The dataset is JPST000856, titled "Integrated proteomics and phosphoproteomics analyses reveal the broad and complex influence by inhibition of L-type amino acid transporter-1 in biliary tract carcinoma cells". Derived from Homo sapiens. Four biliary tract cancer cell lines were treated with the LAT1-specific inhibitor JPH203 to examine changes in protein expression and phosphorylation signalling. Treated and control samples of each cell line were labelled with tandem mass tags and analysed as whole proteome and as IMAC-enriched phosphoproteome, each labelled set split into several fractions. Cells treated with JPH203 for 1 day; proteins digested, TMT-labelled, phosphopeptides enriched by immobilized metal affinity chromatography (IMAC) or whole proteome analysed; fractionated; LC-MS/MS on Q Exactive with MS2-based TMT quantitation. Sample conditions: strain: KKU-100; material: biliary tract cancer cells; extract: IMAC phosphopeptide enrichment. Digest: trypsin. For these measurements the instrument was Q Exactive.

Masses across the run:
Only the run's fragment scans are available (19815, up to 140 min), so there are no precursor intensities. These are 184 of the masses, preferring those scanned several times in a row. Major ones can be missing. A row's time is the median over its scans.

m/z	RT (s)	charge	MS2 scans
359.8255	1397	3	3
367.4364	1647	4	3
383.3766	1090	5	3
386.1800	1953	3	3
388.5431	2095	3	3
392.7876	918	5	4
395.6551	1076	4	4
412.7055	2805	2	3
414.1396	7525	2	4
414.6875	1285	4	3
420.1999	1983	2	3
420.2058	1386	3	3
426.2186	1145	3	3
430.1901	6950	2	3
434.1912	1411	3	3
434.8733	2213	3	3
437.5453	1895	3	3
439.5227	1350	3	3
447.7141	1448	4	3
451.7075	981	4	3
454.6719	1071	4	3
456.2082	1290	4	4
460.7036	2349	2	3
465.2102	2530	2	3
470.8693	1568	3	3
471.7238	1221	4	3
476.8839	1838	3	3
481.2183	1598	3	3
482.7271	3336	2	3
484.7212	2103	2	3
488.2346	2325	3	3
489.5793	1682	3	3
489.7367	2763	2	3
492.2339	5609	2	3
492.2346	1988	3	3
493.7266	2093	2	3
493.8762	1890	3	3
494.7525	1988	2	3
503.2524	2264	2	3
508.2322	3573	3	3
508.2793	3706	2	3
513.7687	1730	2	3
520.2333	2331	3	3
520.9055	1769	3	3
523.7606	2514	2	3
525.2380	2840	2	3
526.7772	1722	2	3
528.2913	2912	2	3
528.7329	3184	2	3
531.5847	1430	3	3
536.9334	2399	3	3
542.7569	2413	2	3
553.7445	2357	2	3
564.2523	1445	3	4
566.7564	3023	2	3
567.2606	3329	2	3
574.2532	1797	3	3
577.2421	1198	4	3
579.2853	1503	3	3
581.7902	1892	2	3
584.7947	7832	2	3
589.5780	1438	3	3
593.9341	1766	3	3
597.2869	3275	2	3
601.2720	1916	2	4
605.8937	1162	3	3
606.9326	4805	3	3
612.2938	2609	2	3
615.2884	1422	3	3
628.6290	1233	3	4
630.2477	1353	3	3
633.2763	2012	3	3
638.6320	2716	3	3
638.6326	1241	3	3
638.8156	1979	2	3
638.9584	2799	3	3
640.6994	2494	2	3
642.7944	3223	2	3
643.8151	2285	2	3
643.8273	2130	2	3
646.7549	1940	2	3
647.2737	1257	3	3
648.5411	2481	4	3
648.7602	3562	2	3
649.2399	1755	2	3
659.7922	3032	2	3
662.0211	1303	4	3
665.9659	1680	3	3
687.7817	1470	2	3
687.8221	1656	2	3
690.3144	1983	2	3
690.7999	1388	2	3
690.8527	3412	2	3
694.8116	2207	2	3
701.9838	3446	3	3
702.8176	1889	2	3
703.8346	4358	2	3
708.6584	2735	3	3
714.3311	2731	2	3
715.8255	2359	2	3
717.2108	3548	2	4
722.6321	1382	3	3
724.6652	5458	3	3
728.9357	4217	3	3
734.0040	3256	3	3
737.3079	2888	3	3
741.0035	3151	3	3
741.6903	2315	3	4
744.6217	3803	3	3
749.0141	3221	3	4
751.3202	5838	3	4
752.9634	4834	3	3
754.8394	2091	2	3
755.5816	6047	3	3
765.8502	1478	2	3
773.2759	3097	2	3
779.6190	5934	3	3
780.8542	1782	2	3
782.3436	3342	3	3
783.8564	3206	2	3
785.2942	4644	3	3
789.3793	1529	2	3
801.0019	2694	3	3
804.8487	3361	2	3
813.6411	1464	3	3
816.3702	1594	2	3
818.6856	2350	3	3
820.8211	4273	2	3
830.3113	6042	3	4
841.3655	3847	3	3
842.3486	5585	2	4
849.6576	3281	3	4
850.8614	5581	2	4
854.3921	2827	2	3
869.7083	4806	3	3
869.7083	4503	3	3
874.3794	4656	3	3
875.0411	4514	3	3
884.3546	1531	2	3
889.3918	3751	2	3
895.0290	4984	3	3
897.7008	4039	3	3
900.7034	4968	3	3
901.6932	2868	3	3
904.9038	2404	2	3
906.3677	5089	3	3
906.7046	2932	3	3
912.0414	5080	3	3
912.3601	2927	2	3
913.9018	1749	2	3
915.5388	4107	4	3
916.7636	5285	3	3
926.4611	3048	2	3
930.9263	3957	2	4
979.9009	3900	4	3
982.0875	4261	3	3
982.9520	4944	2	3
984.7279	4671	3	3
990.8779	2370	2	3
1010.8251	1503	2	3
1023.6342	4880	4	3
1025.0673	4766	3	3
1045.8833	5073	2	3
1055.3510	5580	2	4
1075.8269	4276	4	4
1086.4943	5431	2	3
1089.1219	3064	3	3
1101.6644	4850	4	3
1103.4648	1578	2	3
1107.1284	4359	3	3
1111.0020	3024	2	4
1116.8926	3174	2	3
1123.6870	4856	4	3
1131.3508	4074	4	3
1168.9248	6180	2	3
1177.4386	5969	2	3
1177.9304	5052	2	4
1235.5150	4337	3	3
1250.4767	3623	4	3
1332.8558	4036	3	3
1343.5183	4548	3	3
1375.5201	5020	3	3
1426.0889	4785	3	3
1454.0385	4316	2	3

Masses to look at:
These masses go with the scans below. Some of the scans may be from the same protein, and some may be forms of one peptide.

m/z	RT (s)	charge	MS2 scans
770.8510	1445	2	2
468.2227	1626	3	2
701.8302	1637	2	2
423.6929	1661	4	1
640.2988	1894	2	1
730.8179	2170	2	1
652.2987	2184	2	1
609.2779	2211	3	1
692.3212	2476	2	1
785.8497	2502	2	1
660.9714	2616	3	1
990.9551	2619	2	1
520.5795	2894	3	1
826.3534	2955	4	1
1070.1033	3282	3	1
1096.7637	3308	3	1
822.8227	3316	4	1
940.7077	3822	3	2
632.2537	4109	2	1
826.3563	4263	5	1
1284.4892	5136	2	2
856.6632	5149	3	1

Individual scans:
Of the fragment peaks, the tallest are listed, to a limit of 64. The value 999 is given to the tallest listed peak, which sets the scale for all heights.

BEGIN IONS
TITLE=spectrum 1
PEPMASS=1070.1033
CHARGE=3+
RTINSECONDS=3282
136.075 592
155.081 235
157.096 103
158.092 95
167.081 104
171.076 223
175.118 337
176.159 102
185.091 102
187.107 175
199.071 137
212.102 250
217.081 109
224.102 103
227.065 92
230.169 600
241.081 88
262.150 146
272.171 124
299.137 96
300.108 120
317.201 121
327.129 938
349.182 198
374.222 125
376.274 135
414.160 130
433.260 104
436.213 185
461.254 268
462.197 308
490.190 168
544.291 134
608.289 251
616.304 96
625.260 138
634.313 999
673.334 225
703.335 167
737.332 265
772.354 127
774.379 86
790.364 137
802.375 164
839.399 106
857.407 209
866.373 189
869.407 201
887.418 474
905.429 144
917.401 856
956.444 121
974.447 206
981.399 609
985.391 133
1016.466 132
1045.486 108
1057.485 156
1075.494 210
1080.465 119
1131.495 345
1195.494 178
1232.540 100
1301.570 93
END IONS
Top candidate: [TMT6plex]-SGSM[Oxidation]EEDVDTSPGGDYYTSPSS[Phospho]PTSSSR
Posterior probability: 95%
Protein: Nuclear factor 1 C-type (NFIC, P08651)
Annotated peaks: [(136.075, "imm(Y)"), (155.081, "internal PG"), (157.096, "internal SP-CO"), (158.092, "y1-NH3"), (167.081, "internal SP-H2O"), (175.118, "y1"), (185.091, "internal SP"), (199.071, "internal DT-H2O"), (212.102, "internal PGG"), (217.081, "internal DT"), (230.169, "whole tag"), (262.150, "y2"), (317.201, "b1"), (327.129, "internal PGGD"), (349.182, "y3"), (374.222, "b2"), (433.260, "a3"), (436.213, "y4"), (461.254, "b3"), (490.190, "internal PGGDY"), (544.291, "b4-CH4SO"), (608.289, "b4"), (616.304, "y6-H2O"), (634.313, "y6"), (673.334, "b5-CH4SO"), (703.335, "y7-H3PO4"), (737.332, "b5"), (790.364, "y8-H3PO4"), (802.375, "b6-CH4SO"), (866.373, "b6"), (887.418, "y9-H3PO4"), (917.401, "b7-CH4SO"), (974.447, "y10-H3PO4"), (981.399, "b7"), (985.391, "y9"), (1016.466, "b8-CH4SO"), (1075.494, "y11-H3PO4"), (1080.465, "b8"), (1131.495, "b9-CH4SO"), (1195.494, "b9"), (1232.540, "b10-CH4SO")]

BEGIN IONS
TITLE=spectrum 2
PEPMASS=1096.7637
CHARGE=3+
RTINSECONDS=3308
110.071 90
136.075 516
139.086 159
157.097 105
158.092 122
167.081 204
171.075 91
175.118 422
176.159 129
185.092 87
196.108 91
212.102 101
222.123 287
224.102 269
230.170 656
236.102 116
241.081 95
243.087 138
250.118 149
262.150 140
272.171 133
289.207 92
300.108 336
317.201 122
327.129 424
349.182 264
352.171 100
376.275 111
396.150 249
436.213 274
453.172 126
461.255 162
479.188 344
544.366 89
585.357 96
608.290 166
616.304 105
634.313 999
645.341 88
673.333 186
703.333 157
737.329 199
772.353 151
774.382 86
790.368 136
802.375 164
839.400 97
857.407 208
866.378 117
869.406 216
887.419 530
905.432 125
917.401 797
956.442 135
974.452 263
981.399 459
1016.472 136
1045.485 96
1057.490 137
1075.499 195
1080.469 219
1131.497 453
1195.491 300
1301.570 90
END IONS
Relative to scan 1, this peptide measures about 79.98 Da heavier. Shared peaks include scan 1's b7, b8, b9, y1, y2, y3, y4 and y6.
Top candidate: [TMT6plex]-SGSM[Oxidation]EEDVDTS[Phospho]PGGDYYTSPSS[Phospho]PTSSSR
Posterior probability: 65%
Lower-ranked matches: [TMT6plex]-SGSM[Oxidation]EEDVDT[Phospho]SPGGDYYTSPSS[Phospho]PTSSSR (confidence 15%); [TMT6plex]-SGSM[Oxidation]EEDVDTSPGGDY[Phospho]YTSPSS[Phospho]PTSSSR (confidence 10%); [TMT6plex]-SGSM[Oxidation]EEDVDTSPGGDYY[Phospho]TSPSS[Phospho]PTSSSR (confidence 5%)
The site of the modification is ambiguous.
Protein: Nuclear factor 1 C-type (NFIC, P08651)
Annotated peaks (first sequence): [(136.075, "imm(Y)"), (157.097, "internal SP-CO"), (158.092, "y1-NH3"), (167.081, "internal SP-H2O"), (175.118, "y1"), (185.092, "internal SP"), (212.102, "internal PGG"), (230.170, "whole tag"), (262.150, "y2"), (289.207, "a1"), (317.201, "b1"), (327.129, "internal PGGD"), (349.182, "y3"), (352.171, "y7-H3PO4++"), (436.213, "y4"), (461.255, "b3"), (608.290, "b4"), (616.304, "y6-H2O"), (634.313, "y6"), (673.333, "b5-CH4SO"), (703.333, "y7-H3PO4"), (737.329, "b5"), (790.368, "y8-H3PO4"), (802.375, "b6-CH4SO"), (866.378, "b6"), (887.419, "y9-H3PO4"), (917.401, "b7-CH4SO"), (974.452, "y10-H3PO4"), (981.399, "b7"), (1016.472, "b8-CH4SO"), (1075.499, "y11-H3PO4"), (1080.469, "b8"), (1131.497, "b9-CH4SO"), (1195.491, "b9")]

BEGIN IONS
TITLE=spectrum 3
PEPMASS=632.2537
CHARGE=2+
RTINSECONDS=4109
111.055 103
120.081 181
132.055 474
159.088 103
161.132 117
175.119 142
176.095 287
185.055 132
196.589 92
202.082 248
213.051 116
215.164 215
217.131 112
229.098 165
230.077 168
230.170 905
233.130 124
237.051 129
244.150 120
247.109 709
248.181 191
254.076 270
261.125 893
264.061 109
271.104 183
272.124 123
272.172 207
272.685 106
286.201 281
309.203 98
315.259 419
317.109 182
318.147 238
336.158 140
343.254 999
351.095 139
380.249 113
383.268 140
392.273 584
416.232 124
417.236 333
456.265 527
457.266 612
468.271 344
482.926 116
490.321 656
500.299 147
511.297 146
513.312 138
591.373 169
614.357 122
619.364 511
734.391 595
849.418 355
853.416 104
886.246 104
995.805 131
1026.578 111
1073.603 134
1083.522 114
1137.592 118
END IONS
Top candidate: [TMT6plex]-LFEDDDS[Phospho]N
Posterior probability: 99%
Protein: 17S U2 SnRNP complex component HTATSF1 (HTATSF1, O43719)
Annotated peaks: [(120.081, "imm(F)"), (202.082, "y2-H3PO4"), (230.170, "whole tag"), (315.259, "a1"), (317.109, "y3-H3PO4"), (343.254, "b1"), (490.321, "b2"), (591.373, "a3"), (619.364, "b3"), (734.391, "b4"), (849.418, "b5")]

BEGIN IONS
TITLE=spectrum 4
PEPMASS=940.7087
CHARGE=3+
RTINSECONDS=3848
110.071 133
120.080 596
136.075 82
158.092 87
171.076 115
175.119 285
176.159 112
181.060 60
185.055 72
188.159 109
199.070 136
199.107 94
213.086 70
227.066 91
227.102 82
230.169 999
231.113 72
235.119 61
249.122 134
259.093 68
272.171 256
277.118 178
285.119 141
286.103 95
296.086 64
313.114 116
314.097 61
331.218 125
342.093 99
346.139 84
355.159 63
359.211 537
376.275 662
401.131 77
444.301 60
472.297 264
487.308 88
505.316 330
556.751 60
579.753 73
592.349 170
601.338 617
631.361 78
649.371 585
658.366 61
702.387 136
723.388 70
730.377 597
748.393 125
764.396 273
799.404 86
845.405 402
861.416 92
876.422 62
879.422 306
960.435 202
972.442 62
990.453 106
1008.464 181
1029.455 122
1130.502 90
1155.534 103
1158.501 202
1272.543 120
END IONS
Top candidate: [TMT6plex]-ELEENDS[Phospho]ENS[Phospho]EFEDDGSEK[TMT6plex]
Posterior probability: 95%
Protein: 17S U2 SnRNP complex component HTATSF1 (HTATSF1, O43719)
Annotated peaks: [(120.080, "imm(F)"), (230.169, "whole tag"), (249.122, "internal EF-CO"), (259.093, "internal EE"), (277.118, "internal EF"), (331.218, "a1"), (359.211, "b1"), (376.275, "y1"), (444.301, "a2"), (472.297, "b2"), (487.308, "y2-H2O"), (505.316, "y2"), (592.349, "y3"), (601.338, "b3"), (631.361, "y4-H2O"), (649.371, "y4"), (702.387, "a4"), (730.377, "b4"), (764.396, "y5"), (861.416, "y6-H2O"), (879.422, "y6"), (990.453, "y7-H2O"), (1008.464, "y7"), (1155.534, "y8")]

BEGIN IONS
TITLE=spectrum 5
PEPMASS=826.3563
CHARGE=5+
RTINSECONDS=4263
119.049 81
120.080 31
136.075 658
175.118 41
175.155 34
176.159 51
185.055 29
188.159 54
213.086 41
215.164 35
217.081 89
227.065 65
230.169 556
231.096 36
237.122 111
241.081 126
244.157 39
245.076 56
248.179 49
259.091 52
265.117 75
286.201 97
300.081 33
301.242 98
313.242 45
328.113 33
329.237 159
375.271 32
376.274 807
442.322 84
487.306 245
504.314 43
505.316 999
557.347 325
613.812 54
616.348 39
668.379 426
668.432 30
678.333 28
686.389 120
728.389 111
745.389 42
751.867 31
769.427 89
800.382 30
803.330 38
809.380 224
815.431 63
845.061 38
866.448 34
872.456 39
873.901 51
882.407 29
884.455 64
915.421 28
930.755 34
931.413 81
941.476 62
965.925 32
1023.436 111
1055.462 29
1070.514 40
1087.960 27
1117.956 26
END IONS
Top candidate: [TMT6plex]-VLDEEGS[Phospho]EREFDEDS[Phospho]DEK[TMT6plex]EEEEDTYEK[TMT6plex]
Posterior probability: 99%
Protein: 17S U2 SnRNP complex component HTATSF1 (HTATSF1, O43719)
Annotated peaks: [(120.080, "imm(F)"), (136.075, "imm(Y)"), (217.081, "internal DT"), (227.065, "internal DE-H2O"), (230.169, "whole tag"), (231.096, "internal EE-CO"), (237.122, "internal TY-CO"), (241.081, "internal EE-H2O"), (244.157, "y2-H2O++"), (245.076, "internal DE"), (259.091, "internal EE"), (265.117, "internal TY"), (301.242, "a1"), (329.237, "b1"), (376.274, "y1"), (442.322, "b2"), (487.306, "y2-H2O"), (505.316, "y2"), (557.347, "b3"), (613.812, "b9-H3PO4++"), (616.348, "internal EK[TMT6plex]E"), (668.379, "y3"), (678.333, "b10-H3PO4++"), (686.389, "b4"), (745.389, "internal EK[TMT6plex]EE"), (751.867, "b11-H3PO4++"), (769.427, "y4"), (809.380, "b12-H3PO4++"), (815.431, "b5"), (866.448, "y5-H2O"), (872.456, "b6"), (873.901, "b13-H3PO4++"), (884.455, "y5"), (931.413, "b14-H3PO4++"), (941.476, "b7-H3PO4"), (1070.514, "b8-H3PO4")]

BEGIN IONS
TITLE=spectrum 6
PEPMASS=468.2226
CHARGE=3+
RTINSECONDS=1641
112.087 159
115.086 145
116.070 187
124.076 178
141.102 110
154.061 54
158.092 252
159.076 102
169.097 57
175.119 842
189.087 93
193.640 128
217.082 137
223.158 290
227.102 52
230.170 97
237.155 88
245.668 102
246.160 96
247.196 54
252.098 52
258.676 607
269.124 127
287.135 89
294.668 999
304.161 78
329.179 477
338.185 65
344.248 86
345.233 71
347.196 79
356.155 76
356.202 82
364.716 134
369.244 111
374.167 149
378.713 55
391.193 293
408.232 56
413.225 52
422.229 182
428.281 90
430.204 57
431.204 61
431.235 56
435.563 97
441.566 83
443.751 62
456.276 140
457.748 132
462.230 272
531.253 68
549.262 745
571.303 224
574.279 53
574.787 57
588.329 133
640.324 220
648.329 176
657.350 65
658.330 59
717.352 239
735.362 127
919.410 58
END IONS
Top candidate: [TMT6plex]-RSDS[Phospho]VSASER
Posterior probability: 99%
Protein: 17S U2 SnRNP complex component HTATSF1 (HTATSF1, O43719)
Annotated peaks: [(112.087, "imm(R-NH3)"), (158.092, "y1-NH3"), (159.076, "internal SA"), (175.119, "y1"), (189.087, "internal SE-CO"), (193.640, "b1++"), (217.082, "internal SE"), (230.170, "whole tag"), (237.155, "b2++"), (287.135, "y2-NH3"), (294.668, "b3++"), (304.161, "y2"), (329.179, "b4-H3PO4++"), (374.167, "y3-NH3"), (378.713, "b5-H3PO4++"), (391.193, "y3"), (422.229, "b6-H3PO4++"), (435.563, "precursor-H3PO4+++"), (456.276, "b2-NH3"), (457.748, "b7-H3PO4++"), (462.230, "y4"), (531.253, "y5-H2O"), (549.262, "y5"), (571.303, "b3-NH3"), (588.329, "b3"), (648.329, "y6"), (657.350, "b4-H3PO4"), (717.352, "y7-H3PO4"), (919.410, "y9-H3PO4")]

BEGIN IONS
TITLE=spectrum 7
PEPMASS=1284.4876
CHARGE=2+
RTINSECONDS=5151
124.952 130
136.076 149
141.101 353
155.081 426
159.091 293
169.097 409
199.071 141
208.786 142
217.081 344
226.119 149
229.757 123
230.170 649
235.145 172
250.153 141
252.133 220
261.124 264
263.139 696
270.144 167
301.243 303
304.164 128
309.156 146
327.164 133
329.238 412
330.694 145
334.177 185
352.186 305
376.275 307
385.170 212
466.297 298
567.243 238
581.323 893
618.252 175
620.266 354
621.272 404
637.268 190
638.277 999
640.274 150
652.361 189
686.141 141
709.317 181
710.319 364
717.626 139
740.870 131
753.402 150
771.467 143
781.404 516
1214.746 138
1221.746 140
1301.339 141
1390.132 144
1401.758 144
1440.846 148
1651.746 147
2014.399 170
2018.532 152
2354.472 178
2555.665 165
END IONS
Top candidate: [TMT6plex]-VHDAESS[Phospho]DEDGYDWGPAT[Phospho]DL
Posterior probability: 30%
Lower-ranked matches: [TMT6plex]-VHDAES[Phospho]SDEDGYDWGPAT[Phospho]DL (confidence 30%); [TMT6plex]-VHDAES[Phospho]S[Phospho]DEDGYDWGPATDL (confidence 15%); [TMT6plex]-VHDAESS[Phospho]DEDGY[Phospho]DWGPATDL (confidence 10%)
The site of the modification is ambiguous.
Protein: Tight junction protein ZO-3 (TJP3, O95049), if the peptide is right
Annotated peaks (first sequence): [(136.076, "imm(Y)"), (159.091, "imm(W)"), (226.119, "internal GPA"), (230.170, "whole tag"), (301.243, "a1"), (329.238, "b1"), (466.297, "b2"), (581.323, "b3"), (652.361, "b4"), (781.404, "b5")]

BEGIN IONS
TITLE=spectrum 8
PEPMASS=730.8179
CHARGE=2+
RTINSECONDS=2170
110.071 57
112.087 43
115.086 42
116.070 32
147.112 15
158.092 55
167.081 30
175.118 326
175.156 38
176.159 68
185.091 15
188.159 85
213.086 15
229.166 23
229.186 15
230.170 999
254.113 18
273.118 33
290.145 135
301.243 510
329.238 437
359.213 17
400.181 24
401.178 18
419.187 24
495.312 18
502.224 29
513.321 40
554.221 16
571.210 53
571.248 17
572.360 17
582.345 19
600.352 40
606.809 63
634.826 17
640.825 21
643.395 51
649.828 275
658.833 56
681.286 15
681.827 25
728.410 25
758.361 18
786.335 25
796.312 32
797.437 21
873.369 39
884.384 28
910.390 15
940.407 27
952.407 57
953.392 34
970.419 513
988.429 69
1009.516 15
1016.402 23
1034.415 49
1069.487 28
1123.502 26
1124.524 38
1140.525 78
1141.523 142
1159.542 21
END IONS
Top candidate: [TMT6plex]-VPSSQS[Phospho]M[Oxidation]EDR
Posterior probability: 98%
Protein: Tight junction protein ZO-3 (TJP3, O95049)
Annotated peaks: [(112.087, "imm(R-NH3)"), (158.092, "y1-NH3"), (175.118, "y1"), (230.170, "whole tag"), (273.118, "y2-NH3"), (290.145, "y2"), (301.243, "a1"), (329.238, "b1"), (400.181, "internal PSSQ"), (401.178, "y3-H2O"), (419.187, "y3"), (495.312, "b3-H2O"), (502.224, "y4-CH4SO"), (513.321, "b3"), (572.360, "a4"), (582.345, "b4-H2O"), (600.352, "b4"), (681.827, "precursor-H3PO4++"), (728.410, "b5"), (797.437, "b6-H3PO4"), (1034.415, "y9-H3PO4")]

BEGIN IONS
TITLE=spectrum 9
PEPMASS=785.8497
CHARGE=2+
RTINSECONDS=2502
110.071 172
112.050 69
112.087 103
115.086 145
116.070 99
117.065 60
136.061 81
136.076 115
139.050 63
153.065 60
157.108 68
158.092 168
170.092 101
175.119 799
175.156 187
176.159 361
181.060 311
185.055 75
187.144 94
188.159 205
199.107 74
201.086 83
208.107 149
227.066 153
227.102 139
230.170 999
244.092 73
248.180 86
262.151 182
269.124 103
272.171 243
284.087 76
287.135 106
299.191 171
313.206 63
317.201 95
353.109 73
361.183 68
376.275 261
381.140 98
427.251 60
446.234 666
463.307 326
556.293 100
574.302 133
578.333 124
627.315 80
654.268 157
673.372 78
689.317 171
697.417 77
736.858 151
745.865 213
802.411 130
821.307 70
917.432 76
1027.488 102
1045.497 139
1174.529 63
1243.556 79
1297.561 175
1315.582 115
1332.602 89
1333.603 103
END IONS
Top candidate: [TMT6plex]-S[Phospho]GAEVEAGDAAER
Posterior probability: 99%
Protein: Isoform 2 of Ribonucleoprotein PTB-binding 1 (RAVER1, Q8IY67-2) (or a close relative)
Annotated peaks: [(112.087, "imm(R-NH3)"), (157.108, "y1-H2O"), (158.092, "y1-NH3"), (175.119, "y1"), (230.170, "whole tag"), (244.092, "internal AGD"), (287.135, "y2-NH3"), (427.251, "b3-H3PO4"), (446.234, "y4"), (556.293, "b4-H3PO4"), (654.268, "b4"), (689.317, "y7"), (736.858, "precursor-H3PO4++"), (917.432, "y9"), (1027.488, "b9-H3PO4"), (1174.529, "y12")]

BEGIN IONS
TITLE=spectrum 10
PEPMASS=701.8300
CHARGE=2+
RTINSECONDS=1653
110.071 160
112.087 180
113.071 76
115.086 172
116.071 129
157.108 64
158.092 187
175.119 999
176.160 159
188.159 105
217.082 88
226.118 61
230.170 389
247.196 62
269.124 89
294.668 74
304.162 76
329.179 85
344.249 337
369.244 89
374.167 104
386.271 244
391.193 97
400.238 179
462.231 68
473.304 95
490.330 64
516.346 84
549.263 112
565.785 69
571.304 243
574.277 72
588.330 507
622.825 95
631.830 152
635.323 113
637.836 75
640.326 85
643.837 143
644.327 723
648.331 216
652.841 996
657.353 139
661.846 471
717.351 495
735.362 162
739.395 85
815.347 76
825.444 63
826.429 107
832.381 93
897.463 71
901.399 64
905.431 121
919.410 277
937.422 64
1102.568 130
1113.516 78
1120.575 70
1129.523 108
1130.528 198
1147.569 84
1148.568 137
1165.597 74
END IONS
Same neutral mass as scan 6, in a different charge state and at about the same time. The peaks in common include that scan's b3, y1, y2, y3, y4, y5 and y6.
Top candidate: [TMT6plex]-RSDS[Phospho]VSASER
Posterior probability: 99%
Protein: 17S U2 SnRNP complex component HTATSF1 (HTATSF1, O43719)
Annotated peaks: [(112.087, "imm(R-NH3)"), (157.108, "y1-H2O"), (158.092, "y1-NH3"), (175.119, "y1"), (217.082, "internal SE"), (230.170, "whole tag"), (304.162, "y2"), (374.167, "y3-NH3"), (386.271, "b1"), (391.193, "y3"), (462.231, "y4"), (473.304, "b2"), (549.263, "y5"), (565.785, "b9-H3PO4++"), (571.304, "b3-NH3"), (588.330, "b3"), (648.331, "y6"), (652.841, "precursor-H3PO4++"), (657.353, "b4-H3PO4"), (717.351, "y7-H3PO4"), (832.381, "y8-H3PO4"), (919.410, "y9-H3PO4")]

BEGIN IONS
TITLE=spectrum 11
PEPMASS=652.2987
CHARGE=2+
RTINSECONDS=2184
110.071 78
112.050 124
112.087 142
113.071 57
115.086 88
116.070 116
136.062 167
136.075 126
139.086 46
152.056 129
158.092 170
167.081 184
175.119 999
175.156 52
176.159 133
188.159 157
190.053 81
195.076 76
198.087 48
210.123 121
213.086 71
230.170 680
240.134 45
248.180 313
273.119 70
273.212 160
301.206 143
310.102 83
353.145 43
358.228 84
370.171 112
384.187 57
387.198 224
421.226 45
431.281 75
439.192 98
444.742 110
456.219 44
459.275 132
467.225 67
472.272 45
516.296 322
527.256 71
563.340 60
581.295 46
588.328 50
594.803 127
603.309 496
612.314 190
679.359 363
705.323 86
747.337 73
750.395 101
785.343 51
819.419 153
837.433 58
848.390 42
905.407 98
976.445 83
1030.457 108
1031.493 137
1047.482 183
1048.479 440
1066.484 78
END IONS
Top candidate: [TMT6plex]-AGTGYAS[Phospho]PDR
Posterior probability: 99%
Protein: WD repeat-containing protein 62 (WDR62, O43379)
Annotated peaks: [(112.087, "imm(R-NH3)"), (136.075, "imm(Y)"), (158.092, "y1-NH3"), (175.119, "y1"), (213.086, "internal PD"), (230.170, "whole tag"), (273.119, "y2-NH3"), (273.212, "a1"), (301.206, "b1"), (358.228, "b2"), (370.171, "y3-NH3"), (387.198, "y3"), (431.281, "a3"), (456.219, "y4-H3PO4"), (459.275, "b3"), (516.296, "b4"), (527.256, "y5-H3PO4"), (603.309, "precursor-H3PO4++"), (679.359, "b5"), (747.337, "y7-H3PO4"), (750.395, "b6"), (819.419, "b7-H3PO4"), (848.390, "y8-H3PO4"), (905.407, "y9-H3PO4"), (1031.493, "b9-H3PO4")]

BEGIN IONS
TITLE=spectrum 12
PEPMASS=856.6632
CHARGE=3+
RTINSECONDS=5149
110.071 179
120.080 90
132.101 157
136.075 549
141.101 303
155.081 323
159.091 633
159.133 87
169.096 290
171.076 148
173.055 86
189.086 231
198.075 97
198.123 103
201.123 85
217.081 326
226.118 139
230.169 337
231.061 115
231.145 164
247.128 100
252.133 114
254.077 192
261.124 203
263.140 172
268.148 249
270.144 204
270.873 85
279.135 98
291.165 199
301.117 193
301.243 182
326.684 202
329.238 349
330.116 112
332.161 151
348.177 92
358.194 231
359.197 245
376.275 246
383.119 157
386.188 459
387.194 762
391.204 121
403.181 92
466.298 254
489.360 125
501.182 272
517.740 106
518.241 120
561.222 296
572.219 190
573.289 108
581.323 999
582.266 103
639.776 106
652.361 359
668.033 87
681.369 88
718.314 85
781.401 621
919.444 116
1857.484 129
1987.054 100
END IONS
Top candidate: [TMT6plex]-VHDAESS[Phospho]DEDGY[Phospho]DWGPATDL
Posterior probability: 40%
Lower-ranked matches: [TMT6plex]-VHDAES[Phospho]S[Phospho]DEDGYDWGPATDL (confidence 35%); [TMT6plex]-VHDAES[Phospho]SDEDGY[Phospho]DWGPATDL (confidence 15%)
The site of the modification is ambiguous.
Protein: Tight junction protein ZO-3 (TJP3, O95049)
Annotated peaks (first sequence): [(110.071, "imm(H)"), (132.101, "y1"), (136.075, "imm(Y)"), (159.091, "imm(W)"), (226.118, "internal GPA"), (230.169, "whole tag"), (247.128, "y2"), (252.133, "internal PAT-H2O"), (270.144, "internal PAT"), (291.165, "b3++"), (301.243, "a1"), (326.684, "b4++"), (329.238, "b1"), (348.177, "y3"), (391.204, "b5++"), (466.298, "b2"), (573.289, "y6"), (581.323, "b3"), (652.361, "b4"), (781.401, "b5")]

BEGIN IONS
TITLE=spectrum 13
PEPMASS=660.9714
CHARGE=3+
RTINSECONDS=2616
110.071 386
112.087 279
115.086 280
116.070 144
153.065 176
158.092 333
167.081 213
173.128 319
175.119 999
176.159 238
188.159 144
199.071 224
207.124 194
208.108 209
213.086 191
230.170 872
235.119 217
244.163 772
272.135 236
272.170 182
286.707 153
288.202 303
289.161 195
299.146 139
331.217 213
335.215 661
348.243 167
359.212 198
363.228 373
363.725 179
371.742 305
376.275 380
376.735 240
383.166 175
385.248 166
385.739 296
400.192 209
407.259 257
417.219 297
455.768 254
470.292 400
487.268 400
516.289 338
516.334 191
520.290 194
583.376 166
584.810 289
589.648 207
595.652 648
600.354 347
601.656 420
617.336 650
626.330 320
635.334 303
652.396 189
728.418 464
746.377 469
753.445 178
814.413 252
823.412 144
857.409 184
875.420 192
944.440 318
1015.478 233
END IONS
Top candidate: [TMT6plex]-TRLS[Phospho]TAS[Phospho]EETVQNR
Posterior probability: 95%
Protein: WD repeat-containing protein 62 (WDR62, O43379)
Annotated peaks: [(112.087, "imm(R-NH3)"), (158.092, "y1-NH3"), (175.119, "y1"), (230.170, "whole tag"), (244.163, "b2++"), (272.135, "y2-NH3"), (289.161, "y2"), (331.217, "b1"), (335.215, "b4-H3PO4++"), (385.739, "b5-H3PO4++"), (400.192, "y3-NH3"), (417.219, "y3"), (470.292, "b2-NH3"), (516.289, "y4"), (583.376, "b3-NH3"), (617.336, "y5"), (746.377, "y6"), (857.409, "y7-H2O"), (875.420, "y7"), (944.440, "y8-H3PO4"), (1015.478, "y9-H3PO4")]

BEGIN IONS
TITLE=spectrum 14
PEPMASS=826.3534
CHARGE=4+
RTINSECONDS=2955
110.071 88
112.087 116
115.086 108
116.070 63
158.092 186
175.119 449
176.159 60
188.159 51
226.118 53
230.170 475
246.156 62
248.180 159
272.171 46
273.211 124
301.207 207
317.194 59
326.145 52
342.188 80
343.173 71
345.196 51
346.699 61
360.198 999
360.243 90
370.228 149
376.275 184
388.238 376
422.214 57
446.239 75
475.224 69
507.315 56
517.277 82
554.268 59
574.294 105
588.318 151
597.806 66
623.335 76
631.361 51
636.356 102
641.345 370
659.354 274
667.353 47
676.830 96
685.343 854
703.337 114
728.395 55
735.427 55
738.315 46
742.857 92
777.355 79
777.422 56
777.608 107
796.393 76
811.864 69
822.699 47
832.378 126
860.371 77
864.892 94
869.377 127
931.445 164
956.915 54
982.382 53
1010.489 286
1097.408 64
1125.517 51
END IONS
Top candidate: [TMT6plex]-ASPSS[Phospho]PGRQDS[Phospho]DEDDGPQRVEEVDQGR
Posterior probability: 65%
Lower-ranked matches: [TMT6plex]-ASPS[Phospho]SPGRQDS[Phospho]DEDDGPQRVEEVDQGR (confidence 30%)
The site of the modification is ambiguous.
Protein: Tight junction protein ZO-3 (TJP3, O95049)
Annotated peaks (first sequence): [(112.087, "imm(R-NH3)"), (158.092, "y1-NH3"), (175.119, "y1"), (226.118, "internal PQ"), (230.170, "whole tag"), (273.211, "a1"), (301.207, "b1"), (342.188, "y3-H2O"), (343.173, "y3-NH3"), (360.198, "y3"), (360.243, "a2"), (370.228, "b2-H2O"), (388.238, "b2"), (475.224, "y4"), (554.268, "internal PGRQD"), (574.294, "y5"), (597.806, "b10-H3PO4++"), (641.345, "b5-H3PO4"), (676.830, "y12-NH3++"), (685.343, "y12++"), (703.337, "y6"), (742.857, "y13++"), (832.378, "y7"), (864.892, "y15++"), (931.445, "y8"), (956.915, "y17-H3PO4++")]

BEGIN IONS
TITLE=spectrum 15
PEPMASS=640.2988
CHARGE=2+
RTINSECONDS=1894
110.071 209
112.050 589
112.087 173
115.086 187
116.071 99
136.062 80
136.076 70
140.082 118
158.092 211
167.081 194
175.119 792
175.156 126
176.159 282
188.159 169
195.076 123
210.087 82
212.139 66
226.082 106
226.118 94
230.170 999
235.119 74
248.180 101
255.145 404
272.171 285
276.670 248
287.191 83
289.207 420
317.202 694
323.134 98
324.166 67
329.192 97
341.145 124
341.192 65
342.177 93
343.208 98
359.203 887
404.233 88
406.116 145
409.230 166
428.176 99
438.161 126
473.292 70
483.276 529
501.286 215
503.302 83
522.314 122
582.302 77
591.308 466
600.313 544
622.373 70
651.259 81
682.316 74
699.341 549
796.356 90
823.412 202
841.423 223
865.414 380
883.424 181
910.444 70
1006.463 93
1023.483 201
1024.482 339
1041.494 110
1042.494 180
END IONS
Top candidate: [TMT6plex]-SPS[Phospho]PQDSPR
Posterior probability: 98%
Protein: Nuclear factor 1 C-type (NFIC, P08651)
Annotated peaks: [(112.087, "imm(R-NH3)"), (158.092, "y1-NH3"), (175.119, "y1"), (226.118, "internal PQ"), (230.170, "whole tag"), (255.145, "y2-NH3"), (272.171, "y2"), (289.207, "a1"), (317.202, "b1"), (341.145, "internal PQD"), (341.192, "y3-H2O"), (342.177, "y3-NH3"), (359.203, "y3"), (428.176, "internal PQDS"), (483.276, "b3-H3PO4"), (591.308, "precursor-H3PO4++"), (682.316, "y6-NH3"), (699.341, "y6"), (823.412, "b6-H3PO4"), (865.414, "y8-H3PO4"), (910.444, "b7-H3PO4")]

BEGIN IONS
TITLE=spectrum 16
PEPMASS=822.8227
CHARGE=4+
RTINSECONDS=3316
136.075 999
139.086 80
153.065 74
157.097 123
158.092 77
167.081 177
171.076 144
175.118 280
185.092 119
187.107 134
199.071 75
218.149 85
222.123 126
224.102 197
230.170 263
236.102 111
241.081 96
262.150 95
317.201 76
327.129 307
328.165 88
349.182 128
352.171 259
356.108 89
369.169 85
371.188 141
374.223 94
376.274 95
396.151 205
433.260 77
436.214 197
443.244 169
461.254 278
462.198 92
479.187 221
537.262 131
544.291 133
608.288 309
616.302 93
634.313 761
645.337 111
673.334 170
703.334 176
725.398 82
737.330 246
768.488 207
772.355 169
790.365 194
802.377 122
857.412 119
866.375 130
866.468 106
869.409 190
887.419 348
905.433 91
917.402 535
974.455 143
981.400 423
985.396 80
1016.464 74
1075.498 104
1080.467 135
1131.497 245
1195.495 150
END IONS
Relative to scan 1, this peptide measures about 79.97 Da heavier. Recurring here: scan 1's b8, b9, y1, y2, y3, y4, y6 and y9.
Top candidate: [TMT6plex]-SGSM[Oxidation]EEDVDTS[Phospho]PGGDYYTSPSS[Phospho]PTSSSR
Posterior probability: 60%
Lower-ranked matches: [TMT6plex]-SGSM[Oxidation]EEDVDTSPGGDY[Phospho]YTSPSS[Phospho]PTSSSR (confidence 15%); [TMT6plex]-SGSM[Oxidation]EEDVDTSPGGDYY[Phospho]TSPSS[Phospho]PTSSSR (confidence 10%); [TMT6plex]-SGSM[Oxidation]EEDVDT[Phospho]SPGGDYYTSPSS[Phospho]PTSSSR (confidence 5%)
The site of the modification is ambiguous.
Protein: Nuclear factor 1 C-type (NFIC, P08651)
Annotated peaks (first sequence): [(136.075, "imm(Y)"), (157.097, "internal SP-CO"), (158.092, "y1-NH3"), (167.081, "internal SP-H2O"), (175.118, "y1"), (185.092, "internal SP"), (230.170, "whole tag"), (262.150, "y2"), (317.201, "b1"), (327.129, "internal PGGD"), (349.182, "y3"), (352.171, "y7-H3PO4++"), (374.223, "b2"), (433.260, "a3"), (436.214, "y4"), (443.244, "b3-H2O"), (461.254, "b3"), (537.262, "y5"), (544.291, "b4-CH4SO"), (608.288, "b4"), (616.302, "y6-H2O"), (634.313, "y6"), (673.334, "b5-CH4SO"), (703.334, "y7-H3PO4"), (737.330, "b5"), (790.365, "y8-H3PO4"), (802.377, "b6-CH4SO"), (866.375, "b6"), (887.419, "y9-H3PO4"), (917.402, "b7-CH4SO"), (974.455, "y10-H3PO4"), (981.400, "b7"), (985.396, "y9"), (1016.464, "b8-CH4SO"), (1075.498, "y11-H3PO4"), (1080.467, "b8"), (1131.497, "b9-CH4SO"), (1195.495, "b9")]

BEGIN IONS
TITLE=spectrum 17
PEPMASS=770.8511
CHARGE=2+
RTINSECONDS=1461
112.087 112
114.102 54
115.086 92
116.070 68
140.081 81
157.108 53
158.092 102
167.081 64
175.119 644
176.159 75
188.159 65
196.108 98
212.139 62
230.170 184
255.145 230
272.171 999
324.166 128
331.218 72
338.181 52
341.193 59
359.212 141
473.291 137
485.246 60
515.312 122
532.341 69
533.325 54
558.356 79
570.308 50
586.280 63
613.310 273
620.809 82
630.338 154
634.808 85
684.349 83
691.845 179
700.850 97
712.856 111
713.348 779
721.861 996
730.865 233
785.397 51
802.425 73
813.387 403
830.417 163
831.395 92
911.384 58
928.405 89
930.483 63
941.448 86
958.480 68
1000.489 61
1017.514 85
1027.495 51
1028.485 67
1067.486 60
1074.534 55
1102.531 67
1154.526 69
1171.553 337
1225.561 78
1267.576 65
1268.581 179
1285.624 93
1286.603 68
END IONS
Top candidate: [TMT6plex]-ERDAEQSGS[Phospho]PR
Posterior probability: 99%
Protein: Nuclear factor 1 C-type (NFIC, P08651)
Annotated peaks: [(112.087, "imm(R-NH3)"), (157.108, "y1-H2O"), (158.092, "y1-NH3"), (175.119, "y1"), (230.170, "whole tag"), (255.145, "y2-NH3"), (272.171, "y2"), (331.218, "a1"), (341.193, "y3-H3PO4"), (359.212, "b1"), (485.246, "y5-H3PO4"), (515.312, "b2"), (586.280, "b9-H3PO4++"), (613.310, "b3-NH3"), (630.338, "b3"), (634.808, "b10-H3PO4++"), (684.349, "b4-NH3"), (721.861, "precursor-H3PO4++"), (802.425, "a5"), (813.387, "b5-NH3"), (830.417, "b5"), (928.405, "y9-H3PO4"), (930.483, "a6"), (941.448, "b6-NH3"), (958.480, "b6"), (1027.495, "b7-H2O"), (1028.485, "b7-NH3"), (1074.534, "a8"), (1102.531, "b8"), (1171.553, "b9-H3PO4")]

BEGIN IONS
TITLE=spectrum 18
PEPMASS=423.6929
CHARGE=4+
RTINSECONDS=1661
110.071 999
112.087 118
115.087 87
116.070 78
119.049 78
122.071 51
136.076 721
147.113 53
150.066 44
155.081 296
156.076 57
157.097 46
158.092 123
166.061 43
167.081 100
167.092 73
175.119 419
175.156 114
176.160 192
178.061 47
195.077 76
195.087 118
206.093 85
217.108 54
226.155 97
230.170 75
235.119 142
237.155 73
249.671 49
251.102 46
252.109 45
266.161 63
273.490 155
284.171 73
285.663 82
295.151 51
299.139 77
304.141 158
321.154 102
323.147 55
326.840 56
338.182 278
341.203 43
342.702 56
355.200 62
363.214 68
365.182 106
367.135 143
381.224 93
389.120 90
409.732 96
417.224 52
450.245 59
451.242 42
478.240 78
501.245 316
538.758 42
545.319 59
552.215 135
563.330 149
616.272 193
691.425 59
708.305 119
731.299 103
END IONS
Top candidate: [TMT6plex]-S[Phospho]RDRHDDYYR
Posterior probability: 99%
Protein: Cleavage and polyadenylation specificity factor subunit 6 (CPSF6, Q16630)
Annotated peaks: [(110.071, "imm(H)"), (112.087, "imm(R-NH3)"), (136.076, "imm(Y)"), (158.092, "y1-NH3"), (175.119, "y1"), (230.170, "whole tag"), (285.663, "b3-H3PO4++"), (321.154, "b5+++"), (338.182, "y2"), (501.245, "y3"), (616.272, "y4"), (731.299, "y5")]

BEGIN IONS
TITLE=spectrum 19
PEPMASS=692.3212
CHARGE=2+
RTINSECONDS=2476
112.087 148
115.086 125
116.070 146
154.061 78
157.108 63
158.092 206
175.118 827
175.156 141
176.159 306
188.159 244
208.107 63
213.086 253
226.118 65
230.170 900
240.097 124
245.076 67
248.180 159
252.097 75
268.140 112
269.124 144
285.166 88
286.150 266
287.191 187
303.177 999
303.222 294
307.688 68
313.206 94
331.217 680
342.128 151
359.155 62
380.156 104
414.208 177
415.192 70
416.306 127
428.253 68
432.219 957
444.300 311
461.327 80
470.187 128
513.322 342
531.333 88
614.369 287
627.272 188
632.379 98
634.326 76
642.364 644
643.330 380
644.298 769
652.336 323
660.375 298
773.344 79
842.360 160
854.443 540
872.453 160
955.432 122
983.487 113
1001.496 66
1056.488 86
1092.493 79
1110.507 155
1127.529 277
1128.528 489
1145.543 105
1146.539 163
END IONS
Top candidate: [TMT6plex]-TIS[Phospho]EPDEQR
Posterior probability: 99%
Protein: Tight junction protein ZO-3 (TJP3, O95049)
Annotated peaks: [(112.087, "imm(R-NH3)"), (157.108, "y1-H2O"), (158.092, "y1-NH3"), (175.118, "y1"), (213.086, "internal PD"), (230.170, "whole tag"), (245.076, "internal DE"), (285.166, "y2-H2O"), (286.150, "y2-NH3"), (303.177, "y2"), (303.222, "a1"), (331.217, "b1"), (342.128, "internal EPD"), (414.208, "y3-H2O"), (415.192, "y3-NH3"), (416.306, "a2"), (432.219, "y3"), (444.300, "b2"), (470.187, "internal PDEQ"), (513.322, "b3-H3PO4"), (627.272, "y5-NH3"), (642.364, "b4-H3PO4"), (643.330, "precursor-H3PO4++"), (644.298, "y5"), (773.344, "y6"), (842.360, "y7-H3PO4"), (854.443, "b6-H3PO4"), (983.487, "b7-H3PO4")]

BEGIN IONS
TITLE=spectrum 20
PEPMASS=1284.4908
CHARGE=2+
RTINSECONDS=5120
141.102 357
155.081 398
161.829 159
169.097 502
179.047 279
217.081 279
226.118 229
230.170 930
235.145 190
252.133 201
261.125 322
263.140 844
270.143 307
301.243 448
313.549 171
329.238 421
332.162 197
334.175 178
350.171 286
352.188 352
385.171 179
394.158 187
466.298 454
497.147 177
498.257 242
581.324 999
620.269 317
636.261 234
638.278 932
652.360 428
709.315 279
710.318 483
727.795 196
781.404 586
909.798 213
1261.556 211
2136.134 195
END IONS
Top candidate: [TMT6plex]-VHDAESS[Phospho]DEDGYDWGPAT[Phospho]DL
Posterior probability: 35%
Lower-ranked matches: [TMT6plex]-VHDAES[Phospho]SDEDGYDWGPAT[Phospho]DL (confidence 30%); [TMT6plex]-VHDAESSDEDGY[Phospho]DWGPAT[Phospho]DL (confidence 10%); [TMT6plex]-VHDAESS[Phospho]DEDGY[Phospho]DWGPATDL (confidence 5%)
The site of the modification is ambiguous.
Protein: Tight junction protein ZO-3 (TJP3, O95049), if the peptide is right
Annotated peaks (first sequence): [(226.118, "internal GPA"), (230.170, "whole tag"), (301.243, "a1"), (329.238, "b1"), (466.298, "b2"), (498.257, "y5-H3PO4"), (581.324, "b3"), (652.360, "b4"), (781.404, "b5")]

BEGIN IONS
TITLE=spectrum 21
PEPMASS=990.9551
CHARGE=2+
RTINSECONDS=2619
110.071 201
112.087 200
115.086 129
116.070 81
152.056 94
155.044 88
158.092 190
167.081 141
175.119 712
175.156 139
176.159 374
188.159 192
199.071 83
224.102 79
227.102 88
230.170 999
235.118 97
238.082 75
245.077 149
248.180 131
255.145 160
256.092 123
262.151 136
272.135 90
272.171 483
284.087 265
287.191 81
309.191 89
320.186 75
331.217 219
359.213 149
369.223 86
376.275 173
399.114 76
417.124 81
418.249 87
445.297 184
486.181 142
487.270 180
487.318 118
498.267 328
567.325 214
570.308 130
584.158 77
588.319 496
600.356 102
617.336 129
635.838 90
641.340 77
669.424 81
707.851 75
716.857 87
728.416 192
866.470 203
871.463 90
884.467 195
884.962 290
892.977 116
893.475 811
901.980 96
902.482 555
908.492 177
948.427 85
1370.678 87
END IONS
Top candidate: [TMT6plex]-TRLS[Phospho]TAS[Phospho]EETVQNR
Posterior probability: 35%
Lower-ranked matches: [TMT6plex]-TRLS[Phospho]T[Phospho]ASEETVQNR (confidence 35%); [TMT6plex]-TRLST[Phospho]AS[Phospho]EETVQNR (confidence 15%)
The site of the modification is ambiguous.
Protein: WD repeat-containing protein 62 (WDR62, O43379)
Annotated peaks (first sequence): [(112.087, "imm(R-NH3)"), (158.092, "y1-NH3"), (175.119, "y1"), (230.170, "whole tag"), (272.135, "y2-NH3"), (331.217, "b1"), (487.318, "b2"), (617.336, "y5"), (669.424, "b4-H3PO4")]

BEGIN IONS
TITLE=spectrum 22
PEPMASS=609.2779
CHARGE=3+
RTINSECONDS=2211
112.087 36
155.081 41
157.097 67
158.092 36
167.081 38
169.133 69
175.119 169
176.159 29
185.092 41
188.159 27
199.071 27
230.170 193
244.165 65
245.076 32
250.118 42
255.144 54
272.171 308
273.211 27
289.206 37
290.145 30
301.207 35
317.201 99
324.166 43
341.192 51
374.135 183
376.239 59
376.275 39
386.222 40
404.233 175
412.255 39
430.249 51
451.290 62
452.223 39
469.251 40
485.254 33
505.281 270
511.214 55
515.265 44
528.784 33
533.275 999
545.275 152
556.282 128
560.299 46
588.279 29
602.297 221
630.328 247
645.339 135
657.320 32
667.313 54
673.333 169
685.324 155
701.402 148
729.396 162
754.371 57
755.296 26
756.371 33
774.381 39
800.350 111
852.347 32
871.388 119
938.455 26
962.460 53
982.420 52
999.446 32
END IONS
Top candidate: [TMT6plex]-SSEPVQADESQS[Phospho]PR
Posterior probability: 98%
Protein: Tight junction protein ZO-3 (TJP3, O95049)
Annotated peaks: [(112.087, "imm(R-NH3)"), (158.092, "y1-NH3"), (175.119, "y1"), (230.170, "whole tag"), (245.076, "internal DE"), (255.144, "y2-NH3"), (272.171, "y2"), (289.206, "a1"), (317.201, "b1"), (341.192, "y3-H3PO4"), (376.239, "a2"), (386.222, "b2-H2O"), (404.233, "b2"), (469.251, "y4-H3PO4"), (505.281, "a3"), (515.265, "b3-H2O"), (533.275, "b3"), (556.282, "y5-H3PO4"), (630.328, "b4"), (685.324, "y6-H3PO4"), (701.402, "a5"), (729.396, "b5"), (800.350, "y7-H3PO4"), (871.388, "y8-H3PO4"), (999.446, "y9-H3PO4")]

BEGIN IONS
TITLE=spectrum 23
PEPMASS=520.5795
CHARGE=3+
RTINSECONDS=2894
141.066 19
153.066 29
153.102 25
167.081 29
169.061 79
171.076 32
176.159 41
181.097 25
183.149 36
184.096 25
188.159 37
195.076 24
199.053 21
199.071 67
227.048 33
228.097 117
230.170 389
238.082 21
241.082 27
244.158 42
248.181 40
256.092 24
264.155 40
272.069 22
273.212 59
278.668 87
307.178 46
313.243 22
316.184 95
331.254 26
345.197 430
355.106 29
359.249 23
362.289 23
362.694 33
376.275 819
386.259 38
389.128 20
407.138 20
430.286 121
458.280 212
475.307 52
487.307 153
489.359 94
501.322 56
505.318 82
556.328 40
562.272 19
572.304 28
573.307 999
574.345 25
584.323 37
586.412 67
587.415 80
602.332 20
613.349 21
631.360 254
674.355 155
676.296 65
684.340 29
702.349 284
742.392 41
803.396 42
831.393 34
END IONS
Top candidate: [TMT6plex]-DLDEEGS[Phospho]EK[TMT6plex]
Posterior probability: 99%
Protein: 17S U2 SnRNP complex component HTATSF1 (HTATSF1, O43719)
Annotated peaks: [(230.170, "whole tag"), (244.158, "y2-H2O++"), (316.184, "y4-H3PO4++"), (345.197, "b1"), (359.249, "y1-NH3"), (376.275, "y1"), (430.286, "a2"), (458.280, "b2"), (487.307, "y2-H2O"), (505.318, "y2"), (573.307, "b3"), (574.345, "y3-H3PO4"), (631.360, "y4-H3PO4"), (674.355, "a4"), (684.340, "b4-H2O"), (702.349, "b4"), (803.396, "a5"), (831.393, "b5")]

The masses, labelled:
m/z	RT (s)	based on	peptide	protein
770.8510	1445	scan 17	[TMT6plex]-ERDAEQSGS[Phospho]PR	NFIC
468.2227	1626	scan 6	[TMT6plex]-RSDS[Phospho]VSASER	HTATSF1
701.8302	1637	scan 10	[TMT6plex]-RSDS[Phospho]VSASER	HTATSF1
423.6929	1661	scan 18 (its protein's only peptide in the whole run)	[TMT6plex]-S[Phospho]RDRHDDYYR	CPSF6 (rests on one peptide)
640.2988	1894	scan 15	[TMT6plex]-SPS[Phospho]PQDSPR	NFIC
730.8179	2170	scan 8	[TMT6plex]-VPSSQS[Phospho]M[Oxidation]EDR	TJP3
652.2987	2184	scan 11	[TMT6plex]-AGTGYAS[Phospho]PDR	WDR62
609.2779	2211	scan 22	[TMT6plex]-SSEPVQADESQS[Phospho]PR	TJP3
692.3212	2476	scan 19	[TMT6plex]-TIS[Phospho]EPDEQR	TJP3
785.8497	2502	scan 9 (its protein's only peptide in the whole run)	[TMT6plex]-S[Phospho]GAEVEAGDAAER	RAVER1 (or a close relative) (rests on one peptide)
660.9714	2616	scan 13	[TMT6plex]-TRLS[Phospho]TAS[Phospho]EETVQNR	WDR62
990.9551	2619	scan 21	[TMT6plex]-TRLS[Phospho]TAS[Phospho]EETVQNR (site uncertain)	WDR62
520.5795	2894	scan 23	[TMT6plex]-DLDEEGS[Phospho]EK[TMT6plex]	HTATSF1
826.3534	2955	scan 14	[TMT6plex]-ASPSS[Phospho]PGRQDS[Phospho]DEDDGPQRVEEVDQGR (site uncertain)	TJP3
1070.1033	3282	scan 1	[TMT6plex]-SGSM[Oxidation]EEDVDTSPGGDYYTSPSS[Phospho]PTSSSR	NFIC
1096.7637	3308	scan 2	[TMT6plex]-SGSM[Oxidation]EEDVDTS[Phospho]PGGDYYTSPSS[Phospho]PTSSSR (site uncertain)	NFIC
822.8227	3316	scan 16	[TMT6plex]-SGSM[Oxidation]EEDVDTS[Phospho]PGGDYYTSPSS[Phospho]PTSSSR (site uncertain)	NFIC
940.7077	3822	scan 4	[TMT6plex]-ELEENDS[Phospho]ENS[Phospho]EFEDDGSEK[TMT6plex]	HTATSF1
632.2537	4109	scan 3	[TMT6plex]-LFEDDDS[Phospho]N	HTATSF1
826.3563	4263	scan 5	[TMT6plex]-VLDEEGS[Phospho]EREFDEDS[Phospho]DEK[TMT6plex]EEEEDTYEK[TMT6plex]	HTATSF1
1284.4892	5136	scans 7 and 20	[TMT6plex]-VHDAESS[Phospho]DEDGYDWGPAT[Phospho]DL (only a guess)	TJP3, if the peptide is right
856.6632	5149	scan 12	[TMT6plex]-VHDAESS[Phospho]DEDGY[Phospho]DWGPATDL (site uncertain)	TJP3

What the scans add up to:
- Scans 1, 2, 15, 16 and 17: 3 peptides of Nuclear factor 1 C-type (NFIC, P08651). These scans cover residues 186-196, 284-311 and 337-345 of its 508 residues.
- Scans 3, 4, 5, 6, 10 and 23: 5 peptides of 17S U2 SnRNP complex component HTATSF1 (HTATSF1, O43719). These scans cover residues 384-393, 573-581, 591-636 and 696-703 of its 755 residues.
- Scans 8, 12, 14, 19 and 22: 5 peptides of Tight junction protein ZO-3 (TJP3, O95049). These scans cover residues 102-128, 344-352, 366-375, 845-858 and 900-919 of its 919 residues. Scans 7 and 20 may belong here too.
- Scans 11, 13 and 21: 2 peptides of WD repeat-containing protein 62 (WDR62, O43379). These scans cover residues 46-59 and 1138-1147 of its 1518 residues.